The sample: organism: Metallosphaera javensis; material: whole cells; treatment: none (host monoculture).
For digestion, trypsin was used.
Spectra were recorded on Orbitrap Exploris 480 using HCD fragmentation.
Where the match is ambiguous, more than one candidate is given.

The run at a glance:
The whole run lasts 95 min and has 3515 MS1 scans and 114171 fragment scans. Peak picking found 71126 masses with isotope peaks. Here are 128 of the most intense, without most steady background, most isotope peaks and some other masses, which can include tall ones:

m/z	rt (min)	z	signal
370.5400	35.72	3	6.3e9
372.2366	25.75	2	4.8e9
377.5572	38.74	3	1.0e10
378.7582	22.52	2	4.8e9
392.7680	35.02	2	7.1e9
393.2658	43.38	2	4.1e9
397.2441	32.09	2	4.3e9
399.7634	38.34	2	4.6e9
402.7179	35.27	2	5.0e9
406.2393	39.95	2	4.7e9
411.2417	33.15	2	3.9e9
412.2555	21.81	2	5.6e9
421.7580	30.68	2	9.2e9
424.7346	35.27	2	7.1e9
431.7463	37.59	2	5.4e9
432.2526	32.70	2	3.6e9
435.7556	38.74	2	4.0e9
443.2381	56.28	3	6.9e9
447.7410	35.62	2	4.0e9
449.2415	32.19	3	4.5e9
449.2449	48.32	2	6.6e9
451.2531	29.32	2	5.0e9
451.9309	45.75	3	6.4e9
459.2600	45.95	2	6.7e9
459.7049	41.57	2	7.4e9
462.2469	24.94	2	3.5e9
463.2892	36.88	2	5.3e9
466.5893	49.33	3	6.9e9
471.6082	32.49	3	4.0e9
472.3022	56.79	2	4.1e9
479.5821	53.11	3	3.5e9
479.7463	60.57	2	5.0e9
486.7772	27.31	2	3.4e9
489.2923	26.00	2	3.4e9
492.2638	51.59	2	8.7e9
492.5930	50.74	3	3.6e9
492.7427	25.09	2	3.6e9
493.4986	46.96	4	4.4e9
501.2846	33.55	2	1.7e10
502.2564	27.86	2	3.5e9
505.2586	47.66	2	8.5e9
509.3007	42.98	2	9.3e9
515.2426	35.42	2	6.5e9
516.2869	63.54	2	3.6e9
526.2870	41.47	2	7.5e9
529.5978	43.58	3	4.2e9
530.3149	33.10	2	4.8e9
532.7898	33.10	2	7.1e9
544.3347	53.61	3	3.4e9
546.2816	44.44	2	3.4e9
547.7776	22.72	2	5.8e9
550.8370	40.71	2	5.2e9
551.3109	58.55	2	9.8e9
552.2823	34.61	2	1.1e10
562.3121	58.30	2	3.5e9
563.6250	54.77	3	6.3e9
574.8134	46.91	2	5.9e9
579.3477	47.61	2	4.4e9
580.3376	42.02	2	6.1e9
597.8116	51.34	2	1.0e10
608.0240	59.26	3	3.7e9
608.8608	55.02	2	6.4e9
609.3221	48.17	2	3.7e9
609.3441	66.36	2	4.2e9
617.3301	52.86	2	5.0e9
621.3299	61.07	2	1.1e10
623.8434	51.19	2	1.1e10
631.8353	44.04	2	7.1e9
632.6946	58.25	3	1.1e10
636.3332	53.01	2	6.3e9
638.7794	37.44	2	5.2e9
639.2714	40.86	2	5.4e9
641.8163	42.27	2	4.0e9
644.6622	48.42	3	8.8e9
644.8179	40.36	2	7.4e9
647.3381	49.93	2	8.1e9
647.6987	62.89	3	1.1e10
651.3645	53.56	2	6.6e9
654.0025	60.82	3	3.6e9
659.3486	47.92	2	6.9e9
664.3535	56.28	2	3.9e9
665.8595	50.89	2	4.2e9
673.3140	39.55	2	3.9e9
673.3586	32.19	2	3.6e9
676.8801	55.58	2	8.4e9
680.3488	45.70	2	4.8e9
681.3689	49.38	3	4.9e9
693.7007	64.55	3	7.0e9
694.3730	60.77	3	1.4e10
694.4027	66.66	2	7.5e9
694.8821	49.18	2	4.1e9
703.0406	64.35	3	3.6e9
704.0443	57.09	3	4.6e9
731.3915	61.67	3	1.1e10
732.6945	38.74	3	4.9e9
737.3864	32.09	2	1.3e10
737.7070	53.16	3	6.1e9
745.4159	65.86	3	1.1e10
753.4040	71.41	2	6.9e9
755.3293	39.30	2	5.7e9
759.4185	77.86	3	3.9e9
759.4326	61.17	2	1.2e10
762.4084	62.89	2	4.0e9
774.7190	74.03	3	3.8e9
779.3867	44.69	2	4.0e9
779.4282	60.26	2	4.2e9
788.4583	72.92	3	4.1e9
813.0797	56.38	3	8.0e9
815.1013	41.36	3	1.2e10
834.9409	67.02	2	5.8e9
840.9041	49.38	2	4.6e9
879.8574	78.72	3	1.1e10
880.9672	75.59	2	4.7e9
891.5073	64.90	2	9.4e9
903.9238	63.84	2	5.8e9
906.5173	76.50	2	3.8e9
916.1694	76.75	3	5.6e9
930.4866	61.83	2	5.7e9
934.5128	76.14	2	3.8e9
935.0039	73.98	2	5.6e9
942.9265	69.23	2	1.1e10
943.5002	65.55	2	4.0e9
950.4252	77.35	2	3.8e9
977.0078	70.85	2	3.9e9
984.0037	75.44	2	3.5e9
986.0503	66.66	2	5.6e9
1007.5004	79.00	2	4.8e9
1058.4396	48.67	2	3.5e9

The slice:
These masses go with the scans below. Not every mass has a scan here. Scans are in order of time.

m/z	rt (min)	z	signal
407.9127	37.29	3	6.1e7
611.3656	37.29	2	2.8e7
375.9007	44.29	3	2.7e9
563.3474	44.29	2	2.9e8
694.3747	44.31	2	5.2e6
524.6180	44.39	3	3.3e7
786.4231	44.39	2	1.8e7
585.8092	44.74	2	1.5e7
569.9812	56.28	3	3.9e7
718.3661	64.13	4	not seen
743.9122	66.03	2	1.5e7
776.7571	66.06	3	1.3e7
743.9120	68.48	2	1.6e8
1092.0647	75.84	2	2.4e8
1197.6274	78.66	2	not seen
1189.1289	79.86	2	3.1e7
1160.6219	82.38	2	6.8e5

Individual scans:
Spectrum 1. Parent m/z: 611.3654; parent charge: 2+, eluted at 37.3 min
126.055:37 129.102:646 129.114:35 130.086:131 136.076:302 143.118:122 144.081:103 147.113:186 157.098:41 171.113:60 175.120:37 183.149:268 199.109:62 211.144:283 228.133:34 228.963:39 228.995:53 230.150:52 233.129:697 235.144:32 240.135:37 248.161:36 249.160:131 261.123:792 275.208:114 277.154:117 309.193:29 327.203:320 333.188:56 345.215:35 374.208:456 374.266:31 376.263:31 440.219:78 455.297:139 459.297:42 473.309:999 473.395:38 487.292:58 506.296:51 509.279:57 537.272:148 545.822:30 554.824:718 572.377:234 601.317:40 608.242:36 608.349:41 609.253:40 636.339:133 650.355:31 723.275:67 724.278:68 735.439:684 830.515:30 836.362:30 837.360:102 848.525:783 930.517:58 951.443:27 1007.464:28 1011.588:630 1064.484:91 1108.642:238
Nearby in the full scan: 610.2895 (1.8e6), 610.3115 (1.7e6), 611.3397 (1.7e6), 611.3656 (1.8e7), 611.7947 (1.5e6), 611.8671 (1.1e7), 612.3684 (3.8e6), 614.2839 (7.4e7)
Candidate: IPYIYVPTKK, probability 99%
Peak identities:
126.055 37 ?
129.102 646 y1-H2O
129.114 35 ?
130.086 131 y1-NH3
136.076 302 imm Y
143.118 122 ?
144.081 103 ?
147.113 186 y1
157.098 41 ?
171.113 60 PT-CO internal
175.120 37 ?
183.149 268 a2
199.109 62 PT internal
211.144 283 b2
228.133 34 ?
228.963 39 ?
228.995 53 ?
230.150 52 TK internal
233.129 697 PY-CO internal
235.144 32 ?
240.135 37 ?
248.161 36 ?
249.160 131 YI-CO internal
261.123 792 PY internal
275.208 114 y2
277.154 117 YI internal
309.193 29 PTK-H2O internal
327.203 320 PTK internal
333.188 56 ?
345.215 35 ?
374.208 456 b3
374.266 31 ?
376.263 31 ?
440.219 78 YIY internal
455.297 139 y4-H2O
459.297 42 a4
473.309 999 y4
473.395 38 ?
487.292 58 b4
506.296 51 y8²⁺
509.279 57 ?
537.272 148 PYIY internal
545.822 30 y9-H2O²⁺
554.824 718 y9²⁺
572.377 234 y5
601.317 40 ?
608.242 36 ?
608.349 41 ?
609.253 40 ?
636.339 133 PYIYV internal
650.355 31 b5
723.275 67 ?
724.278 68 ?
735.439 684 y6
830.515 30 y7-H2O
836.362 30 ?
837.360 102 ?
848.525 783 y7
930.517 58 ?
951.443 27 ?
1007.464 28 ?
1011.588 630 y8
1064.484 91 ?
1108.642 238 y9

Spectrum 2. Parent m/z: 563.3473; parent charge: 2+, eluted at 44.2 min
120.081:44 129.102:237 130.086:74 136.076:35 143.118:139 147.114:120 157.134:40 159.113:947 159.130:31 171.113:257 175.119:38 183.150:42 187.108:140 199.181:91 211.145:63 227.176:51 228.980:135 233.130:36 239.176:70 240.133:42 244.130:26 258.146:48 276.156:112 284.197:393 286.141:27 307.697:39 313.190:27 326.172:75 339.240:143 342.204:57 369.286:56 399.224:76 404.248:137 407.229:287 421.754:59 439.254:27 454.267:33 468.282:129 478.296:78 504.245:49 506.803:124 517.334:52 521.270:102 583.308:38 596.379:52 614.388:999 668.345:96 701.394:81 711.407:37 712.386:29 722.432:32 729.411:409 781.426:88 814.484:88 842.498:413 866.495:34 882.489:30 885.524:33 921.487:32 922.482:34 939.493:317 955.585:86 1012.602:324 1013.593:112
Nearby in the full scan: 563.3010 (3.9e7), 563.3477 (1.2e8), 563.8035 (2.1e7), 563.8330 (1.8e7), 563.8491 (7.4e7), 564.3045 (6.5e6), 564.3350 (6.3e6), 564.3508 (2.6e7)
Candidate: LGLLDPLKEK, probability 99%
Peak identities:
120.081 44 ?
129.102 237 y1-H2O
130.086 74 y1-NH3
136.076 35 ?
143.118 139 a2
147.114 120 y1
157.134 40 ?
159.113 947 ?
159.130 31 ?
171.113 257 b2
175.119 38 ?
183.150 42 PL-CO internal
187.108 140 ?
199.181 91 LL-CO internal
211.145 63 PL internal
227.176 51 LL internal
228.980 135 ?
233.130 36 ?
239.176 70 ?
240.133 42 ?
244.130 26 ?
258.146 48 y2-H2O
276.156 112 y2
284.197 393 b3
286.141 27 ?
307.697 39 y5²⁺
313.190 27 ?
326.172 75 LDP internal
339.240 143 PLK internal
342.204 57 LLD internal
369.286 56 ?
399.224 76 GLLD internal
404.248 137 y3
407.229 287 ?
421.754 59 y7²⁺
439.254 27 LLDP internal
454.267 33 DPLK internal
468.282 129 PLKE internal
478.296 78 y8²⁺
504.245 49 ?
506.803 124 y9²⁺
517.334 52 y4
521.270 102 ?
583.308 38 ?
596.379 52 y5-H2O
614.388 999 y5
668.345 96 ?
701.394 81 ?
711.407 37 y6-H2O
712.386 29 y6-NH3
722.432 32 ?
729.411 409 y6
781.426 88 ?
814.484 88 ?
842.498 413 y7
866.495 34 ?
882.489 30 ?
885.524 33 ?
921.487 32 ?
922.482 34 ?
939.493 317 ?
955.585 86 y8
1012.602 324 y9
1013.593 112 ?

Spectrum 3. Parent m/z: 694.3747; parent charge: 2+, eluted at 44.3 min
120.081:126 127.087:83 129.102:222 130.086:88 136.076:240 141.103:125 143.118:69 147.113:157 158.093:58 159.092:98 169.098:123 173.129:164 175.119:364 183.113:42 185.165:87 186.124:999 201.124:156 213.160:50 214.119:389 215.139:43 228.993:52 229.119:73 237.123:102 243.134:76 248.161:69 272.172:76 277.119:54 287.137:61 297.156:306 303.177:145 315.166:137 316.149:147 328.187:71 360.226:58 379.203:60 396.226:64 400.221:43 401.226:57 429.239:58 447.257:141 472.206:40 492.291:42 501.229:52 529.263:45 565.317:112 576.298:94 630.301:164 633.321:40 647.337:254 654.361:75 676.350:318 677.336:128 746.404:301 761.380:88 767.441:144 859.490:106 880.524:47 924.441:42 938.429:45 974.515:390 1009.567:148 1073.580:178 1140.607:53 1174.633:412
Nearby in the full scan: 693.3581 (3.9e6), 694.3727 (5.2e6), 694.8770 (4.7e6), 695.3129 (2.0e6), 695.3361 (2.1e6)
Candidate: NVTVDIVAESNVK, probability 99%
Peak identities:
120.081 126 ?
127.087 83 ?
129.102 222 y1-H2O
130.086 88 y1-NH3
136.076 240 ?
141.103 125 ?
143.118 69 ?
147.113 157 y1
158.093 58 ?
159.092 98 ?
169.098 123 ?
173.129 164 VT-CO internal
175.119 364 ?
183.113 42 VT-H2O internal
185.165 87 IV-CO internal
186.124 999 a2
201.124 156 VT internal
213.160 50 IV internal
214.119 389 b2
215.139 43 ?
228.993 52 ?
229.119 73 DI internal
237.123 102 ?
243.134 76 ?
248.161 69 ?
272.172 76 ?
277.119 54 ?
287.137 61 ?
297.156 306 b3-H2O
303.177 145 ?
315.166 137 b3
316.149 147 TVD internal
328.187 71 VDI internal
360.226 58 y3
379.203 60 ?
396.226 64 b4-H2O
400.221 43 ?
401.226 57 ?
429.239 58 ?
447.257 141 y4
472.206 40 ?
492.291 42 ?
501.229 52 ?
529.263 45 b5
565.317 112 ?
576.298 94 y5
630.301 164 ?
633.321 40 ?
647.337 254 y6
654.361 75 ?
676.350 318 ?
677.336 128 ?
746.404 301 y7
761.380 88 ?
767.441 144 ?
859.490 106 y8
880.524 47 ?
924.441 42 ?
938.429 45 ?
974.515 390 y9
1009.567 148 ?
1073.580 178 y10
1140.607 53 ?
1174.633 412 y11

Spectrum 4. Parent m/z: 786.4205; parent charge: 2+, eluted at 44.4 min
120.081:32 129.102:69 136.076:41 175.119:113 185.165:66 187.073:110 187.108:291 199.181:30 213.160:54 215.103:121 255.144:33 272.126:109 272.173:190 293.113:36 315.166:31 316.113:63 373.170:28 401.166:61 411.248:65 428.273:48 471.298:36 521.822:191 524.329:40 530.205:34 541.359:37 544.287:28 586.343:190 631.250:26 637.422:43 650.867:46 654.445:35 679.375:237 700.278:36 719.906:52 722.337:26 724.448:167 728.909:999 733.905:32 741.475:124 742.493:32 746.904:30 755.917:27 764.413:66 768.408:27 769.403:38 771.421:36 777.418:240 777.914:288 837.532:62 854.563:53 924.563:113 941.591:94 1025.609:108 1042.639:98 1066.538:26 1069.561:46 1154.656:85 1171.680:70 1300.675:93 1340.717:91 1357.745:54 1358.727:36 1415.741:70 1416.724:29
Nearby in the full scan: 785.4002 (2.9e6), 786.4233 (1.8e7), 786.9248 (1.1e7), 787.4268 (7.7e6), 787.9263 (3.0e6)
Candidate: not identified

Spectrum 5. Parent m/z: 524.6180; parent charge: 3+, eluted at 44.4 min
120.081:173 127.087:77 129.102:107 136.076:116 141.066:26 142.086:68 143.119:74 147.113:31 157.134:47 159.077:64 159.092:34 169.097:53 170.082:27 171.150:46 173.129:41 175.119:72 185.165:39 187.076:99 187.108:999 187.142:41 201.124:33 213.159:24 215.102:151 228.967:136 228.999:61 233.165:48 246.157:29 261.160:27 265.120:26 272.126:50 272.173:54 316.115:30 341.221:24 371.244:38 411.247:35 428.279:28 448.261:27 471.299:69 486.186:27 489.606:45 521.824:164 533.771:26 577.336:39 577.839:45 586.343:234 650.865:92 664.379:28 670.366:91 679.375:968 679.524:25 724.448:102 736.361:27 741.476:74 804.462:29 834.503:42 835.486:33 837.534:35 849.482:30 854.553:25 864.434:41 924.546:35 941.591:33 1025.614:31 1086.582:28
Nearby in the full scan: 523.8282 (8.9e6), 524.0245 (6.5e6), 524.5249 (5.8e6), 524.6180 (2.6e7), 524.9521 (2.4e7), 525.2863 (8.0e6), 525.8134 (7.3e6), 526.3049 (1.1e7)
Candidate: DVGEETSISLVR(+14.02)PR, probability 40%
Peak identities:
120.081 173 ?
127.087 77 ?
129.102 107 ?
136.076 116 ?
141.066 26 ?
142.086 68 ?
143.119 74 ?
147.113 31 ?
157.134 47 ?
159.077 64 ?
159.092 34 ?
169.097 53 ?
170.082 27 ?
171.150 46 ?
173.129 41 SI-CO internal
175.119 72 y1
185.165 39 LV-CO internal
187.076 99 ?
187.108 999 a2
187.142 41 ?
201.124 33 SI internal
213.159 24 LV internal
215.102 151 b2
228.967 136 ?
228.999 61 ?
233.165 48 ?
246.157 29 ?
261.160 27 ?
265.120 26 ?
272.126 50 b3
272.173 54 y2
316.115 30 GEE internal
341.221 24 ?
371.244 38 y6²⁺
411.247 35 ?
428.279 28 ?
448.261 27 ?
471.299 69 y8²⁺
486.186 27 ?
489.606 45 ?
521.824 164 y9²⁺
533.771 26 ?
577.336 39 y10-H2O²⁺
577.839 45 y10-NH3²⁺
586.343 234 y10²⁺
650.865 92 y11²⁺
664.379 28 ?
670.366 91 y12-H2O²⁺
679.375 968 y12²⁺
679.524 25 ?
724.448 102 y6-NH3
736.361 27 ?
741.476 74 y6
804.462 29 ?
834.503 42 ?
835.486 33 ?
837.534 35 y7-NH3
849.482 30 ?
854.553 25 y7
864.434 41 ?
924.546 35 ?
941.591 33 y8
1025.614 31 y9-NH3
1086.582 28 ?

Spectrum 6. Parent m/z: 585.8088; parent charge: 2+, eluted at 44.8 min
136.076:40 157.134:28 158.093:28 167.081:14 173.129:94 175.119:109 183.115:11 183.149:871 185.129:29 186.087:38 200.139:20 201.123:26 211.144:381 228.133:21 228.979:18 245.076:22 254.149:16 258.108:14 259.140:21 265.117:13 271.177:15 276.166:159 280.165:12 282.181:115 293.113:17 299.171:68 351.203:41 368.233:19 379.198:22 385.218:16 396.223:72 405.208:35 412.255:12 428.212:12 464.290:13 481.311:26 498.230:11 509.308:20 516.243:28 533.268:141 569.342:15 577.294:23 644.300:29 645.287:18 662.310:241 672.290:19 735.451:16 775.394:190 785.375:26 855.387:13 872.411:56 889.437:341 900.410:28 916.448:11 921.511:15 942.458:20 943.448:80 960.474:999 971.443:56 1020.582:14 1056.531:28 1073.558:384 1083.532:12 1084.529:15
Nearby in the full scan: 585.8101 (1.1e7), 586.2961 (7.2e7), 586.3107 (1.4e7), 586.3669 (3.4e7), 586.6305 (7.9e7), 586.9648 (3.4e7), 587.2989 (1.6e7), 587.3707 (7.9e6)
Candidate: PLANLEQETR, probability 99%
Peak identities:
136.076 40 ?
157.134 28 LA-CO internal
158.093 28 y1-NH3
167.081 14 ?
173.129 94 ?
175.119 109 y1
183.115 11 ?
183.149 871 a2
185.129 29 LA internal
186.087 38 AN internal
200.139 20 NL-CO internal
201.123 26 ?
211.144 381 b2
228.133 21 NL internal
228.979 18 ?
245.076 22 ?
254.149 16 ?
258.108 14 EQ internal
259.140 21 y2-NH3
265.117 13 ?
271.177 15 ?
276.166 159 y2
280.165 12 ?
282.181 115 b3
293.113 17 ?
299.171 68 LAN internal
351.203 41 ?
368.233 19 ?
379.198 22 b4-NH3
385.218 16 ?
396.223 72 b4
405.208 35 y3
412.255 12 LANL internal
428.212 12 ANLE internal
464.290 13 ?
481.311 26 a5
498.230 11 ?
509.308 20 b5
516.243 28 y4-NH3
533.268 141 y4
569.342 15 ?
577.294 23 precursor-NH3²⁺
644.300 29 y5-H2O
645.287 18 y5-NH3
662.310 241 y5
672.290 19 ?
735.451 16 ?
775.394 190 y6
785.375 26 ?
855.387 13 ?
872.411 56 y7-NH3
889.437 341 y7
900.410 28 ?
916.448 11 ?
921.511 15 ?
942.458 20 y8-H2O
943.448 80 y8-NH3
960.474 999 y8
971.443 56 ?
1020.582 14 ?
1056.531 28 y9-NH3
1073.558 384 y9
1083.532 12 ?
1084.529 15 ?

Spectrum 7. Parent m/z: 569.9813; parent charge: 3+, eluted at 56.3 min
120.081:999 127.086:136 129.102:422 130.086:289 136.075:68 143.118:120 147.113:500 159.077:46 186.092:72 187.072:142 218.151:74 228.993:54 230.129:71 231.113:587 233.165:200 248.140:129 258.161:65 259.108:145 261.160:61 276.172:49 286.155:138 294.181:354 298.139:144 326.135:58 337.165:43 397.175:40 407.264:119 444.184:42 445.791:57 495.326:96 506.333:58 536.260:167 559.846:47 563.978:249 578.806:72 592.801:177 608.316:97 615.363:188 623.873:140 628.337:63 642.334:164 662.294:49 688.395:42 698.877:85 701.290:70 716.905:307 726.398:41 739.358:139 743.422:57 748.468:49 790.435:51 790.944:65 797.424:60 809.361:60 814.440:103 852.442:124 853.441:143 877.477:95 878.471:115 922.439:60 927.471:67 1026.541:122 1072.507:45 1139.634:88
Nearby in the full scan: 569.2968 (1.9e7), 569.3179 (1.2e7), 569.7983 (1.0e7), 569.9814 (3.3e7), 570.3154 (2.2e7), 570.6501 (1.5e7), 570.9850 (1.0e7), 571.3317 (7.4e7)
Candidate: QFGEQEVK(+14.02)EIVLFK, probability 85%
Peak identities:
120.081 999 imm F
127.086 136 ?
129.102 422 y1-H2O
130.086 289 y1-NH3
136.075 68 ?
143.118 120 ?
147.113 500 y1
159.077 46 GE-CO internal
186.092 72 ?
187.072 142 GE internal
218.151 74 ?
228.993 54 ?
230.129 71 ?
231.113 587 ?
233.165 200 LF-CO internal
248.140 129 a2
258.161 65 ?
259.108 145 b2-NH3
261.160 61 LF internal
276.172 49 y2-H2O
286.155 138 ?
294.181 354 y2
298.139 144 ?
326.135 58 ?
337.165 43 ?
397.175 40 ?
407.264 119 y3
444.184 42 b4-H2O
445.791 57 y7²⁺
495.326 96 y8²⁺
506.333 58 y4
536.260 167 b9-H2O²⁺
559.846 47 y9²⁺
563.978 249 precursor-H2O³⁺
578.806 72 ?
592.801 177 b10-H2O²⁺
608.316 97 ?
615.363 188 y10-NH3²⁺
623.873 140 y10²⁺
628.337 63 ?
642.334 164 b11-H2O²⁺
662.294 49 ?
688.395 42 y11²⁺
698.877 85 b12-H2O²⁺
701.290 70 b6-H2O
716.905 307 y12²⁺
726.398 41 ?
739.358 139 ?
743.422 57 ?
748.468 49 y6
790.435 51 y13²⁺
790.944 65 y13²⁺ iso1
797.424 60 ?
809.361 60 ?
814.440 103 ?
852.442 124 ?
853.441 143 ?
877.477 95 ?
878.471 115 ?
922.439 60 ?
927.471 67 ?
1026.541 122 ?
1072.507 45 b9-NH3
1139.634 88 ?

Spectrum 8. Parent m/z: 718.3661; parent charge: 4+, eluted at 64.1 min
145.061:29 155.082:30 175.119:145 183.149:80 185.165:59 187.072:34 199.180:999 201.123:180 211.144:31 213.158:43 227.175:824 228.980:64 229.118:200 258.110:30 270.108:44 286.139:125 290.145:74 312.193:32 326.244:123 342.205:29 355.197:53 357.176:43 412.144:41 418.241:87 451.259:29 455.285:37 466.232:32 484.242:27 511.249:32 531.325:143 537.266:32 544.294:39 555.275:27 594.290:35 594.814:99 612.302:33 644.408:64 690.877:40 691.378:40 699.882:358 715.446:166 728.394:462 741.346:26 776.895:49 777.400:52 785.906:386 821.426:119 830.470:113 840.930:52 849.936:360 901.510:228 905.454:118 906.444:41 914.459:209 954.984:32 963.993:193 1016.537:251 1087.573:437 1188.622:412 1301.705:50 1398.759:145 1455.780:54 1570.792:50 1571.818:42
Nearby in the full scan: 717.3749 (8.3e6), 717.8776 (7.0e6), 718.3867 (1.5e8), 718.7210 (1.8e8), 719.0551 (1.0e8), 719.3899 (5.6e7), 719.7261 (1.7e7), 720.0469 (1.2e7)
Candidate: no reliable match

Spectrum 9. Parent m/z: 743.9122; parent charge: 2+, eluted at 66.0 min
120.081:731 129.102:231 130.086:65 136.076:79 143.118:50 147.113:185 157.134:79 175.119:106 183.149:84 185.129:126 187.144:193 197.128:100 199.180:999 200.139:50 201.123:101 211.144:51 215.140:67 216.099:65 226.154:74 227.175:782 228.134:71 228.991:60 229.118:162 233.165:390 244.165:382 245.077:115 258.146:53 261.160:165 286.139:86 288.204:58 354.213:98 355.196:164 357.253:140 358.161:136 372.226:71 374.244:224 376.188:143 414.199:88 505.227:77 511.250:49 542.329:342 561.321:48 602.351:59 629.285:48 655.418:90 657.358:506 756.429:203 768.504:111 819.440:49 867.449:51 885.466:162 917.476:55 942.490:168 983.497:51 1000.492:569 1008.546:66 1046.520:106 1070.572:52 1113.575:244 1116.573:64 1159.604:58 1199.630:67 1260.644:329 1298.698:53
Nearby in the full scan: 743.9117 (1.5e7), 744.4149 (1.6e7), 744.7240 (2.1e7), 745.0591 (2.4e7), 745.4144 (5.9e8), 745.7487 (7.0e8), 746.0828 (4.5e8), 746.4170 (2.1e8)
Candidate: LIFLDEVDGIQPK, probability 99%
Peak identities:
120.081 731 imm F
129.102 231 y1-H2O
130.086 65 y1-NH3
136.076 79 ?
143.118 50 ?
147.113 185 y1
157.134 79 ?
175.119 106 ?
183.149 84 ?
185.129 126 ?
187.144 193 ?
197.128 100 ?
199.180 999 a2
200.139 50 ?
201.123 101 LD-CO internal
211.144 51 ?
215.140 67 ?
216.099 65 ?
226.154 74 y2-H2O
227.175 782 b2
228.134 71 ?
228.991 60 ?
229.118 162 LD internal
233.165 390 IF-CO internal
244.165 382 y2
245.077 115 DE internal
258.146 53 ?
261.160 165 IF internal
286.139 86 DGI internal
288.204 58 ?
354.213 98 y3-H2O
355.196 164 y3-NH3
357.253 140 ?
358.161 136 LDE internal
372.226 71 y3
374.244 224 b3
376.188 143 FLD internal
414.199 88 DGIQ internal
505.227 77 FLDE internal
511.250 49 ?
542.329 342 y5
561.321 48 ?
602.351 59 b5
629.285 48 ?
655.418 90 ?
657.358 506 y6
756.429 203 y7
768.504 111 ?
819.440 49 ?
867.449 51 y8-H2O
885.466 162 y8
917.476 55 ?
942.490 168 ?
983.497 51 ?
1000.492 569 y9
1008.546 66 ?
1046.520 106 ?
1070.572 52 ?
1113.575 244 y10
1116.573 64 ?
1159.604 58 ?
1199.630 67 ?
1260.644 329 y11
1298.698 53 ?

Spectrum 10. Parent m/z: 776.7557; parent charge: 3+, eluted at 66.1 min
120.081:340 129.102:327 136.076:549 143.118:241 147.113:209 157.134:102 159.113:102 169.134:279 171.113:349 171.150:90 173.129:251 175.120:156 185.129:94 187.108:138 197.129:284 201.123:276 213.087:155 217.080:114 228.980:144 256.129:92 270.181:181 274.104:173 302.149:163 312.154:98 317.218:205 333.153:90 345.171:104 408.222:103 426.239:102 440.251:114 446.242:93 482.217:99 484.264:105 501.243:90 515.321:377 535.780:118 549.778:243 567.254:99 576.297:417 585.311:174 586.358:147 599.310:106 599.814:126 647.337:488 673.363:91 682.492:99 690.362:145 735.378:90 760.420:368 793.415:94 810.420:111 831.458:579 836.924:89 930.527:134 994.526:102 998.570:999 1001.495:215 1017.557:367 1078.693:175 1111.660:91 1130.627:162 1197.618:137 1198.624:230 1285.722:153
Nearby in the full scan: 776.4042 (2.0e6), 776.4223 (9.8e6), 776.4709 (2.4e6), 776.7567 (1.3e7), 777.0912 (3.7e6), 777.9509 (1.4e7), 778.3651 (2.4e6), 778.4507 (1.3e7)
Candidate: VPDPVKAEYPVISVALAGSDGLK selected as M+3, probability 90%
Peak identities:
120.081 340 ?
129.102 327 y1-H2O
136.076 549 imm Y
143.118 241 VA-CO internal
147.113 209 y1
157.134 102 AL-CO internal
159.113 102 y3²⁺
169.134 279 a2
171.113 349 VA internal
171.150 90 ?
173.129 251 IS-CO internal
175.120 156 ?
185.129 94 AL internal
187.108 138 SV internal
197.129 284 b2
201.123 276 IS internal
213.087 155 PD internal
217.080 114 ?
228.980 144 ?
256.129 92 ?
270.181 181 ?
274.104 173 ?
302.149 163 ?
312.154 98 b3
317.218 205 y3
333.153 90 ?
345.171 104 ?
408.222 103 ?
426.239 102 ?
440.251 114 DPVK internal
446.242 93 ?
482.217 99 ?
484.264 105 ?
501.243 90 ?
515.321 377 ?
535.780 118 ?
549.778 243 ?
567.254 99 ?
576.297 417 y6
585.311 174 ?
586.358 147 ?
599.310 106 ?
599.814 126 ?
647.337 488 y7
673.363 91 ?
682.492 99 ?
690.362 145 ?
735.378 90 ?
760.420 368 y8
793.415 94 ?
810.420 111 ?
831.458 579 y9
836.924 89 ?
930.527 134 y10
994.526 102 ?
998.570 999 ?
1001.495 215 ?
1017.557 367 y11
1078.693 175 ?
1111.660 91 ?
1130.627 162 ?
1197.618 137 ?
1198.624 230 ?
1285.722 153 ?

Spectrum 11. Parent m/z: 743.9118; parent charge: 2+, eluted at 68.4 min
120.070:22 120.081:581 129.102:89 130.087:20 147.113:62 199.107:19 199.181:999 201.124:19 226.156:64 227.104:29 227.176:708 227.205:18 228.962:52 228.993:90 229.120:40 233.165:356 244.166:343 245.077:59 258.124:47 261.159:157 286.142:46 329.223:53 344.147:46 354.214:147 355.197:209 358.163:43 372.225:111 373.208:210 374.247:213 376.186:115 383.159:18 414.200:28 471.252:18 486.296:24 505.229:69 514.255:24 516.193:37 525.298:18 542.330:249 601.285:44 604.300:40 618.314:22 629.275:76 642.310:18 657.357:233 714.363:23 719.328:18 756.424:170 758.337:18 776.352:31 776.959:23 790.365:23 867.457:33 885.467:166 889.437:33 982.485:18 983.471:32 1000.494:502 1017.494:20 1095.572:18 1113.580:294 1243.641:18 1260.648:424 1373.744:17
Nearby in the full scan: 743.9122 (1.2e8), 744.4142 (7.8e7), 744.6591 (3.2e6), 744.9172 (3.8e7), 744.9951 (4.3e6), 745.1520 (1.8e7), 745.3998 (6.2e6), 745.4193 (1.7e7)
Same precursor as scan 9, but 2 min later. Recurring here: that scan's y3, y5, y6, y7, y8, y9, y10 and y11.
Candidate: LIFLDEVDGIQPK, probability 99%
Peak identities:
120.070 22 ?
120.081 581 imm F
129.102 89 y1-H2O
130.087 20 y1-NH3
147.113 62 y1
199.107 19 ?
199.181 999 a2
201.124 19 LD-CO internal
226.156 64 y2-H2O
227.104 29 ?
227.176 708 b2
227.205 18 ?
228.962 52 ?
228.993 90 ?
229.120 40 LD internal
233.165 356 IF-CO internal
244.166 343 y2
245.077 59 DE internal
258.124 47 ?
261.159 157 IF internal
286.142 46 DGI internal
329.223 53 ?
344.147 46 DEV internal
354.214 147 y3-H2O
355.197 209 y3-NH3
358.163 43 LDE internal
372.225 111 y3
373.208 210 ?
374.247 213 b3
376.186 115 FLD internal
383.159 18 ?
414.200 28 DGIQ internal
471.252 18 ?
486.296 24 ?
505.229 69 FLDE internal
514.255 24 ?
516.193 37 ?
525.298 18 ?
542.330 249 y5
601.285 44 ?
604.300 40 ?
618.314 22 ?
629.275 76 ?
642.310 18 ?
657.357 233 y6
714.363 23 ?
719.328 18 ?
756.424 170 y7
758.337 18 ?
776.352 31 ?
776.959 23 ?
790.365 23 ?
867.457 33 y8-H2O
885.467 166 y8
889.437 33 ?
982.485 18 y9-H2O
983.471 32 y9-NH3
1000.494 502 y9
1017.494 20 ?
1095.572 18 y10-H2O
1113.580 294 y10
1243.641 18 ?
1260.648 424 y11
1373.744 17 y12

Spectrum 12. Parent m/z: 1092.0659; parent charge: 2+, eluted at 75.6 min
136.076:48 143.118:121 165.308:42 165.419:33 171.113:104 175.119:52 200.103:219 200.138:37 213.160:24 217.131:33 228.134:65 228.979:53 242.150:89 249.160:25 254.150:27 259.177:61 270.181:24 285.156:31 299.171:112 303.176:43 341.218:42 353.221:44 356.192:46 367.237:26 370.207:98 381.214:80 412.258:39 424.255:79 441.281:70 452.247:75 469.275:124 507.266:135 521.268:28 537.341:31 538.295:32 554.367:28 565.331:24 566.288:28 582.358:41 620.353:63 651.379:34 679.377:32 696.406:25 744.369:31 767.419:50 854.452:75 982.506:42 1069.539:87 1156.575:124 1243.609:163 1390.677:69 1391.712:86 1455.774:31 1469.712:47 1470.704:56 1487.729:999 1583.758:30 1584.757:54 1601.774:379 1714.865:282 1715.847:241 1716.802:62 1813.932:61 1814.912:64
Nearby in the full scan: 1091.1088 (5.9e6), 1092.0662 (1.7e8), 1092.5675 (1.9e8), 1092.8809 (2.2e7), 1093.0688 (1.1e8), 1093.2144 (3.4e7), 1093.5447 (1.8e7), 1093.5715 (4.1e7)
Candidate: GIAQVLNPFSSSQSFLGFQR, probability 99%
Peak identities:
136.076 48 ?
143.118 121 a2
165.308 42 ?
165.419 33 ?
171.113 104 b2
175.119 52 y1
200.103 219 AQ internal
200.138 37 QV-CO internal
213.160 24 VL internal
217.131 33 ?
228.134 65 QV internal
228.979 53 ?
242.150 89 b3
249.160 25 ?
254.150 27 ?
259.177 61 ?
270.181 24 ?
285.156 31 ?
299.171 112 AQV internal
303.176 43 y2
341.218 42 QVL internal
353.221 44 ?
356.192 46 ?
367.237 26 ?
370.207 98 b4
381.214 80 ?
412.258 39 IAQV internal
424.255 79 VLNP internal
441.281 70 a5
452.247 75 b5-NH3
469.275 124 b5
507.266 135 y4
521.268 28 ?
537.341 31 ?
538.295 32 ?
554.367 28 a6
565.331 24 b6-NH3
566.288 28 ?
582.358 41 b6
620.353 63 y5
651.379 34 ?
679.377 32 b7-NH3
696.406 25 b7
744.369 31 y13²⁺
767.419 50 y6
854.452 75 y7
982.506 42 y8
1069.539 87 y9
1156.575 124 y10
1243.609 163 y11
1390.677 69 y12
1391.712 86 ?
1455.774 31 ?
1469.712 47 y13-H2O
1470.704 56 y13-NH3
1487.729 999 y13
1583.758 30 y14-H2O
1584.757 54 y14-NH3
1601.774 379 y14
1714.865 282 y15
1715.847 241 ?
1716.802 62 ?
1813.932 61 y16
1814.912 64 ?

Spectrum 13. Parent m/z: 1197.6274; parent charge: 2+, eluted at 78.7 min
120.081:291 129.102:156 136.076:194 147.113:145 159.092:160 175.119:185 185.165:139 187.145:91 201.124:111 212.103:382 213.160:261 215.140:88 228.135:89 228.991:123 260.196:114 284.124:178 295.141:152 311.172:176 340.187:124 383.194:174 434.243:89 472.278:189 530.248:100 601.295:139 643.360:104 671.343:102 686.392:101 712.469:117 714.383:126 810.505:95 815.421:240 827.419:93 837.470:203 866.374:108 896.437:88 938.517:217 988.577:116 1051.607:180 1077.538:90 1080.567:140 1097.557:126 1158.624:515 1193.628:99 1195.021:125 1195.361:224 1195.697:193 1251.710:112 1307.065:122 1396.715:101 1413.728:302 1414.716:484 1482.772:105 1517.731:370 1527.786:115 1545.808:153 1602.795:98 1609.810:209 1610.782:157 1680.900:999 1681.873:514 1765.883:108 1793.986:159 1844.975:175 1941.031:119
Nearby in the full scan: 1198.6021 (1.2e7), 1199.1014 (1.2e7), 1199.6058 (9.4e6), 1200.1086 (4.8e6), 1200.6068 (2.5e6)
Candidate: VLVAGAC(+57.02)IGAAEAILEM(+15.99)GLEYVK selected as M+1, probability 55%
Peak identities:
120.081 291 ?
129.102 156 y1-H2O
136.076 194 imm Y
147.113 145 y1
159.092 160 ?
175.119 185 ?
185.165 139 a2
187.145 91 ?
201.124 111 ?
212.103 382 ?
213.160 261 b2
215.140 88 ?
228.135 89 ?
228.991 123 ?
260.196 114 ?
284.124 178 ?
295.141 152 ?
311.172 176 ?
340.187 124 ?
383.194 174 ?
434.243 89 ?
472.278 189 ?
530.248 100 ?
601.295 139 ?
643.360 104 a7
671.343 102 b7
686.392 101 ?
712.469 117 ?
714.383 126 ?
810.505 95 ?
815.421 240 ?
827.419 93 ?
837.470 203 ?
866.374 108 ?
896.437 88 ?
938.517 217 ?
988.577 116 ?
1051.607 180 ?
1077.538 90 ?
1080.567 140 ?
1097.557 126 y9
1158.624 515 ?
1193.628 99 y10-NH3
1195.021 125 ?
1195.361 224 ?
1195.697 193 ?
1251.710 112 ?
1307.065 122 ?
1396.715 101 ?
1413.728 302 ?
1414.716 484 ?
1482.772 105 ?
1517.731 370 ?
1527.786 115 ?
1545.808 153 y15-CH4SO
1602.795 98 ?
1609.810 209 y15
1610.782 157 ?
1680.900 999 ?
1681.873 514 ?
1765.883 108 ?
1793.986 159 ?
1844.975 175 ?
1941.031 119 ?

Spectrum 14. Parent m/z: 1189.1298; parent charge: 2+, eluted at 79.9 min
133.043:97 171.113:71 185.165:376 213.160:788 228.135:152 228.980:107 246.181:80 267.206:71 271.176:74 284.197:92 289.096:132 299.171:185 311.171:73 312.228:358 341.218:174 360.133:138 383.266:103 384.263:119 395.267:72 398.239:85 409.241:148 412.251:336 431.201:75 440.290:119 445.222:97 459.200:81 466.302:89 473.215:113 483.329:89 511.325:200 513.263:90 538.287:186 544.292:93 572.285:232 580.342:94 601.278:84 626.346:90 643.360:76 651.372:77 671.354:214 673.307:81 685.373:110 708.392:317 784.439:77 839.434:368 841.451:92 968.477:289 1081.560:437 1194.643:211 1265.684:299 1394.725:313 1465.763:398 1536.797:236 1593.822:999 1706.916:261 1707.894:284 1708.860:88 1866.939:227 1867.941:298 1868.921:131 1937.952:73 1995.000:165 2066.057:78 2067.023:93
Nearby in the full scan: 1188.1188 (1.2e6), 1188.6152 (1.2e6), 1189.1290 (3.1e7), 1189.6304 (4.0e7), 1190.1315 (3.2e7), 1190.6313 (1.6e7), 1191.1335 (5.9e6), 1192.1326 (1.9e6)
Candidate: VLVAGAC(+57.02)IGAAEAILEMGLEYVK, probability 99%
Peak identities:
133.043 97 imm C(cam)
171.113 71 VA internal
185.165 376 a2
213.160 788 b2
228.135 152 VAG internal
228.980 107 ?
246.181 80 y2
267.206 71 ?
271.176 74 ?
284.197 92 LVA internal
289.096 132 GAC(+57.02) internal
299.171 185 VAGA internal
311.171 73 ?
312.228 358 b3
341.218 174 LVAG internal
360.133 138 AGAC(+57.02) internal
383.266 103 b4
384.263 119 ?
395.267 72 ?
398.239 85 ?
409.241 148 y3
412.251 336 ?
431.201 75 ?
440.290 119 b5
445.222 97 ?
459.200 81 ?
466.302 89 ?
473.215 113 ?
483.329 89 a6
511.325 200 b6
513.263 90 ?
538.287 186 y4
544.292 93 ?
572.285 232 ?
580.342 94 ?
601.278 84 ?
626.346 90 ?
643.360 76 a7
651.372 77 y5
671.354 214 b7
673.307 81 ?
685.373 110 ?
708.392 317 y6
784.439 77 b8
839.434 368 y7
841.451 92 ?
968.477 289 y8
1081.560 437 y9
1194.643 211 y10
1265.684 299 y11
1394.725 313 y12
1465.763 398 y13
1536.797 236 y14
1593.822 999 y15
1706.916 261 y16
1707.894 284 ?
1708.860 88 ?
1866.939 227 y17
1867.941 298 y17 iso1
1868.921 131 ?
1937.952 73 ?
1995.000 165 y19
2066.057 78 ?
2067.023 93 ?

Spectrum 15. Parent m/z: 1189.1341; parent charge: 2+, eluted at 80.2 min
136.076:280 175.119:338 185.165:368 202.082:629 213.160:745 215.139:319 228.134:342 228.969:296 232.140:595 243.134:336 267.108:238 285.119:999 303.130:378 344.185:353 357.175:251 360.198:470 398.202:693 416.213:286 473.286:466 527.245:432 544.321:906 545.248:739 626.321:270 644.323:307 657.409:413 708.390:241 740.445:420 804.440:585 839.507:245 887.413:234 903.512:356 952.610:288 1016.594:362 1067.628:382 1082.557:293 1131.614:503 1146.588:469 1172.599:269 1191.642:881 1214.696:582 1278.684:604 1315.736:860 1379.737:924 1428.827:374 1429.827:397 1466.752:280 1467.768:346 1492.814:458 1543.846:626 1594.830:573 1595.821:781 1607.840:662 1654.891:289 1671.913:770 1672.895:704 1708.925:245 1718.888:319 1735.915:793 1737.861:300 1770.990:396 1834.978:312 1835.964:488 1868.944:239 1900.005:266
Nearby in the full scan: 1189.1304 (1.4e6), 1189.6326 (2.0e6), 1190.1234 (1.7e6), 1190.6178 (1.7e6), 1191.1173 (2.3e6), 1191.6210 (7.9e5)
Candidate: VLVAGAC(+57.02)IGAAEAILEMGLEYVK, probability 60%; or EINGESLTDLKLRTGLEFSVR, probability 5%
The evidence is split between these peptides.
Peak identities under the best match:
136.076 280 imm Y
175.119 338 ?
185.165 368 a2
202.082 629 ?
213.160 745 b2
215.139 319 ?
228.134 342 ?
228.969 296 ?
232.140 595 ?
243.134 336 ?
267.108 238 ?
285.119 999 ?
303.130 378 ?
344.185 353 ?
357.175 251 ?
360.198 470 ?
398.202 693 ?
416.213 286 ?
473.286 466 ?
527.245 432 ?
544.321 906 ?
545.248 739 ?
626.321 270 ?
644.323 307 ?
657.409 413 ?
708.390 241 y6
740.445 420 ?
804.440 585 ?
839.507 245 ?
887.413 234 ?
903.512 356 ?
952.610 288 ?
1016.594 362 ?
1067.628 382 ?
1082.557 293 ?
1131.614 503 ?
1146.588 469 ?
1172.599 269 ?
1191.642 881 ?
1214.696 582 ?
1278.684 604 b14-H2O
1315.736 860 ?
1379.737 924 ?
1428.827 374 ?
1429.827 397 ?
1466.752 280 ?
1467.768 346 ?
1492.814 458 ?
1543.846 626 ?
1594.830 573 ?
1595.821 781 ?
1607.840 662 ?
1654.891 289 ?
1671.913 770 ?
1672.895 704 ?
1708.925 245 ?
1718.888 319 ?
1735.915 793 ?
1737.861 300 ?
1770.990 396 ?
1834.978 312 ?
1835.964 488 ?
1868.944 239 ?
1900.005 266 ?

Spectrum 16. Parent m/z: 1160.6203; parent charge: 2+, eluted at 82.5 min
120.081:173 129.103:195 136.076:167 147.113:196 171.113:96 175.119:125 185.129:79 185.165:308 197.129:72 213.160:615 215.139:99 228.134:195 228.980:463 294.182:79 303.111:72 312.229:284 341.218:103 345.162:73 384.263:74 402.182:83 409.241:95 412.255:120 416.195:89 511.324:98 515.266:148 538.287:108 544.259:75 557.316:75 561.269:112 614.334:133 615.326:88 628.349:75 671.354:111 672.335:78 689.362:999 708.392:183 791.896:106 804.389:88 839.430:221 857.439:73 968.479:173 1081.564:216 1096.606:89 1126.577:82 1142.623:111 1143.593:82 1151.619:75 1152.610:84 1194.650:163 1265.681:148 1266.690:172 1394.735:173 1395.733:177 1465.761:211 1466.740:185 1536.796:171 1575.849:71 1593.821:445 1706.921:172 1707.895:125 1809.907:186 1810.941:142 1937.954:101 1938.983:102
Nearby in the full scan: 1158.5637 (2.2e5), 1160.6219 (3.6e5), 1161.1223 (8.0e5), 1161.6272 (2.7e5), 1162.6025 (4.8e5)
Against scan 14, the neutral mass is about 57.02 Da lighter. Shared peaks include that scan's y9, y10, y11, y12, y13, y14, y15 and y16. Moved by the same mass: that scan's b7 to 614.334, y17 to 1809.907, y19 to 1937.954.
Candidate: VLVAGACIGAAEAILEMGLEYVK, probability 99%
Peak identities:
120.081 173 ?
129.103 195 y1-H2O
136.076 167 imm Y
147.113 196 y1
171.113 96 VA internal
175.119 125 ?
185.129 79 AI internal
185.165 308 a2
197.129 72 ?
213.160 615 b2
215.139 99 ?
228.134 195 VAG internal
228.980 463 ?
294.182 79 ?
303.111 72 AGAC internal
312.229 284 b3
341.218 103 LVAG internal
345.162 73 GACI internal
384.263 74 ?
402.182 83 ?
409.241 95 y3
412.255 120 ?
416.195 89 ?
511.324 98 b6
515.266 148 ?
538.287 108 y4
544.259 75 ?
557.316 75 ?
561.269 112 ?
614.334 133 b7
615.326 88 ?
628.349 75 ?
671.354 111 ?
672.335 78 ?
689.362 999 ?
708.392 183 y6
791.896 106 ?
804.389 88 ?
839.430 221 y7
857.439 73 ?
968.479 173 y8
1081.564 216 y9
1096.606 89 ?
1126.577 82 ?
1142.623 111 ?
1143.593 82 ?
1151.619 75 precursor-H2O²⁺
1152.610 84 ?
1194.650 163 y10
1265.681 148 y11
1266.690 172 y11 iso1
1394.735 173 y12
1395.733 177 y12 iso1
1465.761 211 y13
1466.740 185 ?
1536.796 171 y14
1575.849 71 ?
1593.821 445 y15
1706.921 172 y16
1707.895 125 ?
1809.907 186 y17
1810.941 142 ?
1937.954 101 y19
1938.983 102 ?

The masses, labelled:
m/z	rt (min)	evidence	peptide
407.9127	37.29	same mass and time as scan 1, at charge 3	IPYIYVPTKK
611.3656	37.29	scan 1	IPYIYVPTKK
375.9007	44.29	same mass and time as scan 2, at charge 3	LGLLDPLKEK
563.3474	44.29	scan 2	LGLLDPLKEK
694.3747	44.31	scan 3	NVTVDIVAESNVK
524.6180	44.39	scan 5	DVGEETSISLVR(+14.02)PR (only a guess)
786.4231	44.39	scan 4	unassigned
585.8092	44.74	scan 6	PLANLEQETR
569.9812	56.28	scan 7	QFGEQEVK(+14.02)EIVLFK
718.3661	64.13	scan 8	unassigned
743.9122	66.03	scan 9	LIFLDEVDGIQPK
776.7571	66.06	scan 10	VPDPVKAEYPVISVALAGSDGLK selected as M+3
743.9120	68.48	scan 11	LIFLDEVDGIQPK
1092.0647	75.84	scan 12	GIAQVLNPFSSSQSFLGFQR
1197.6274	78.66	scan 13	VLVAGAC(+57.02)IGAAEAILEM(+15.99)GLEYVK selected as M+1 (uncertain)
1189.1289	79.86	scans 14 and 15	VLVAGAC(+57.02)IGAAEAILEMGLEYVK
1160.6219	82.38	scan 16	VLVAGACIGAAEAILEMGLEYVK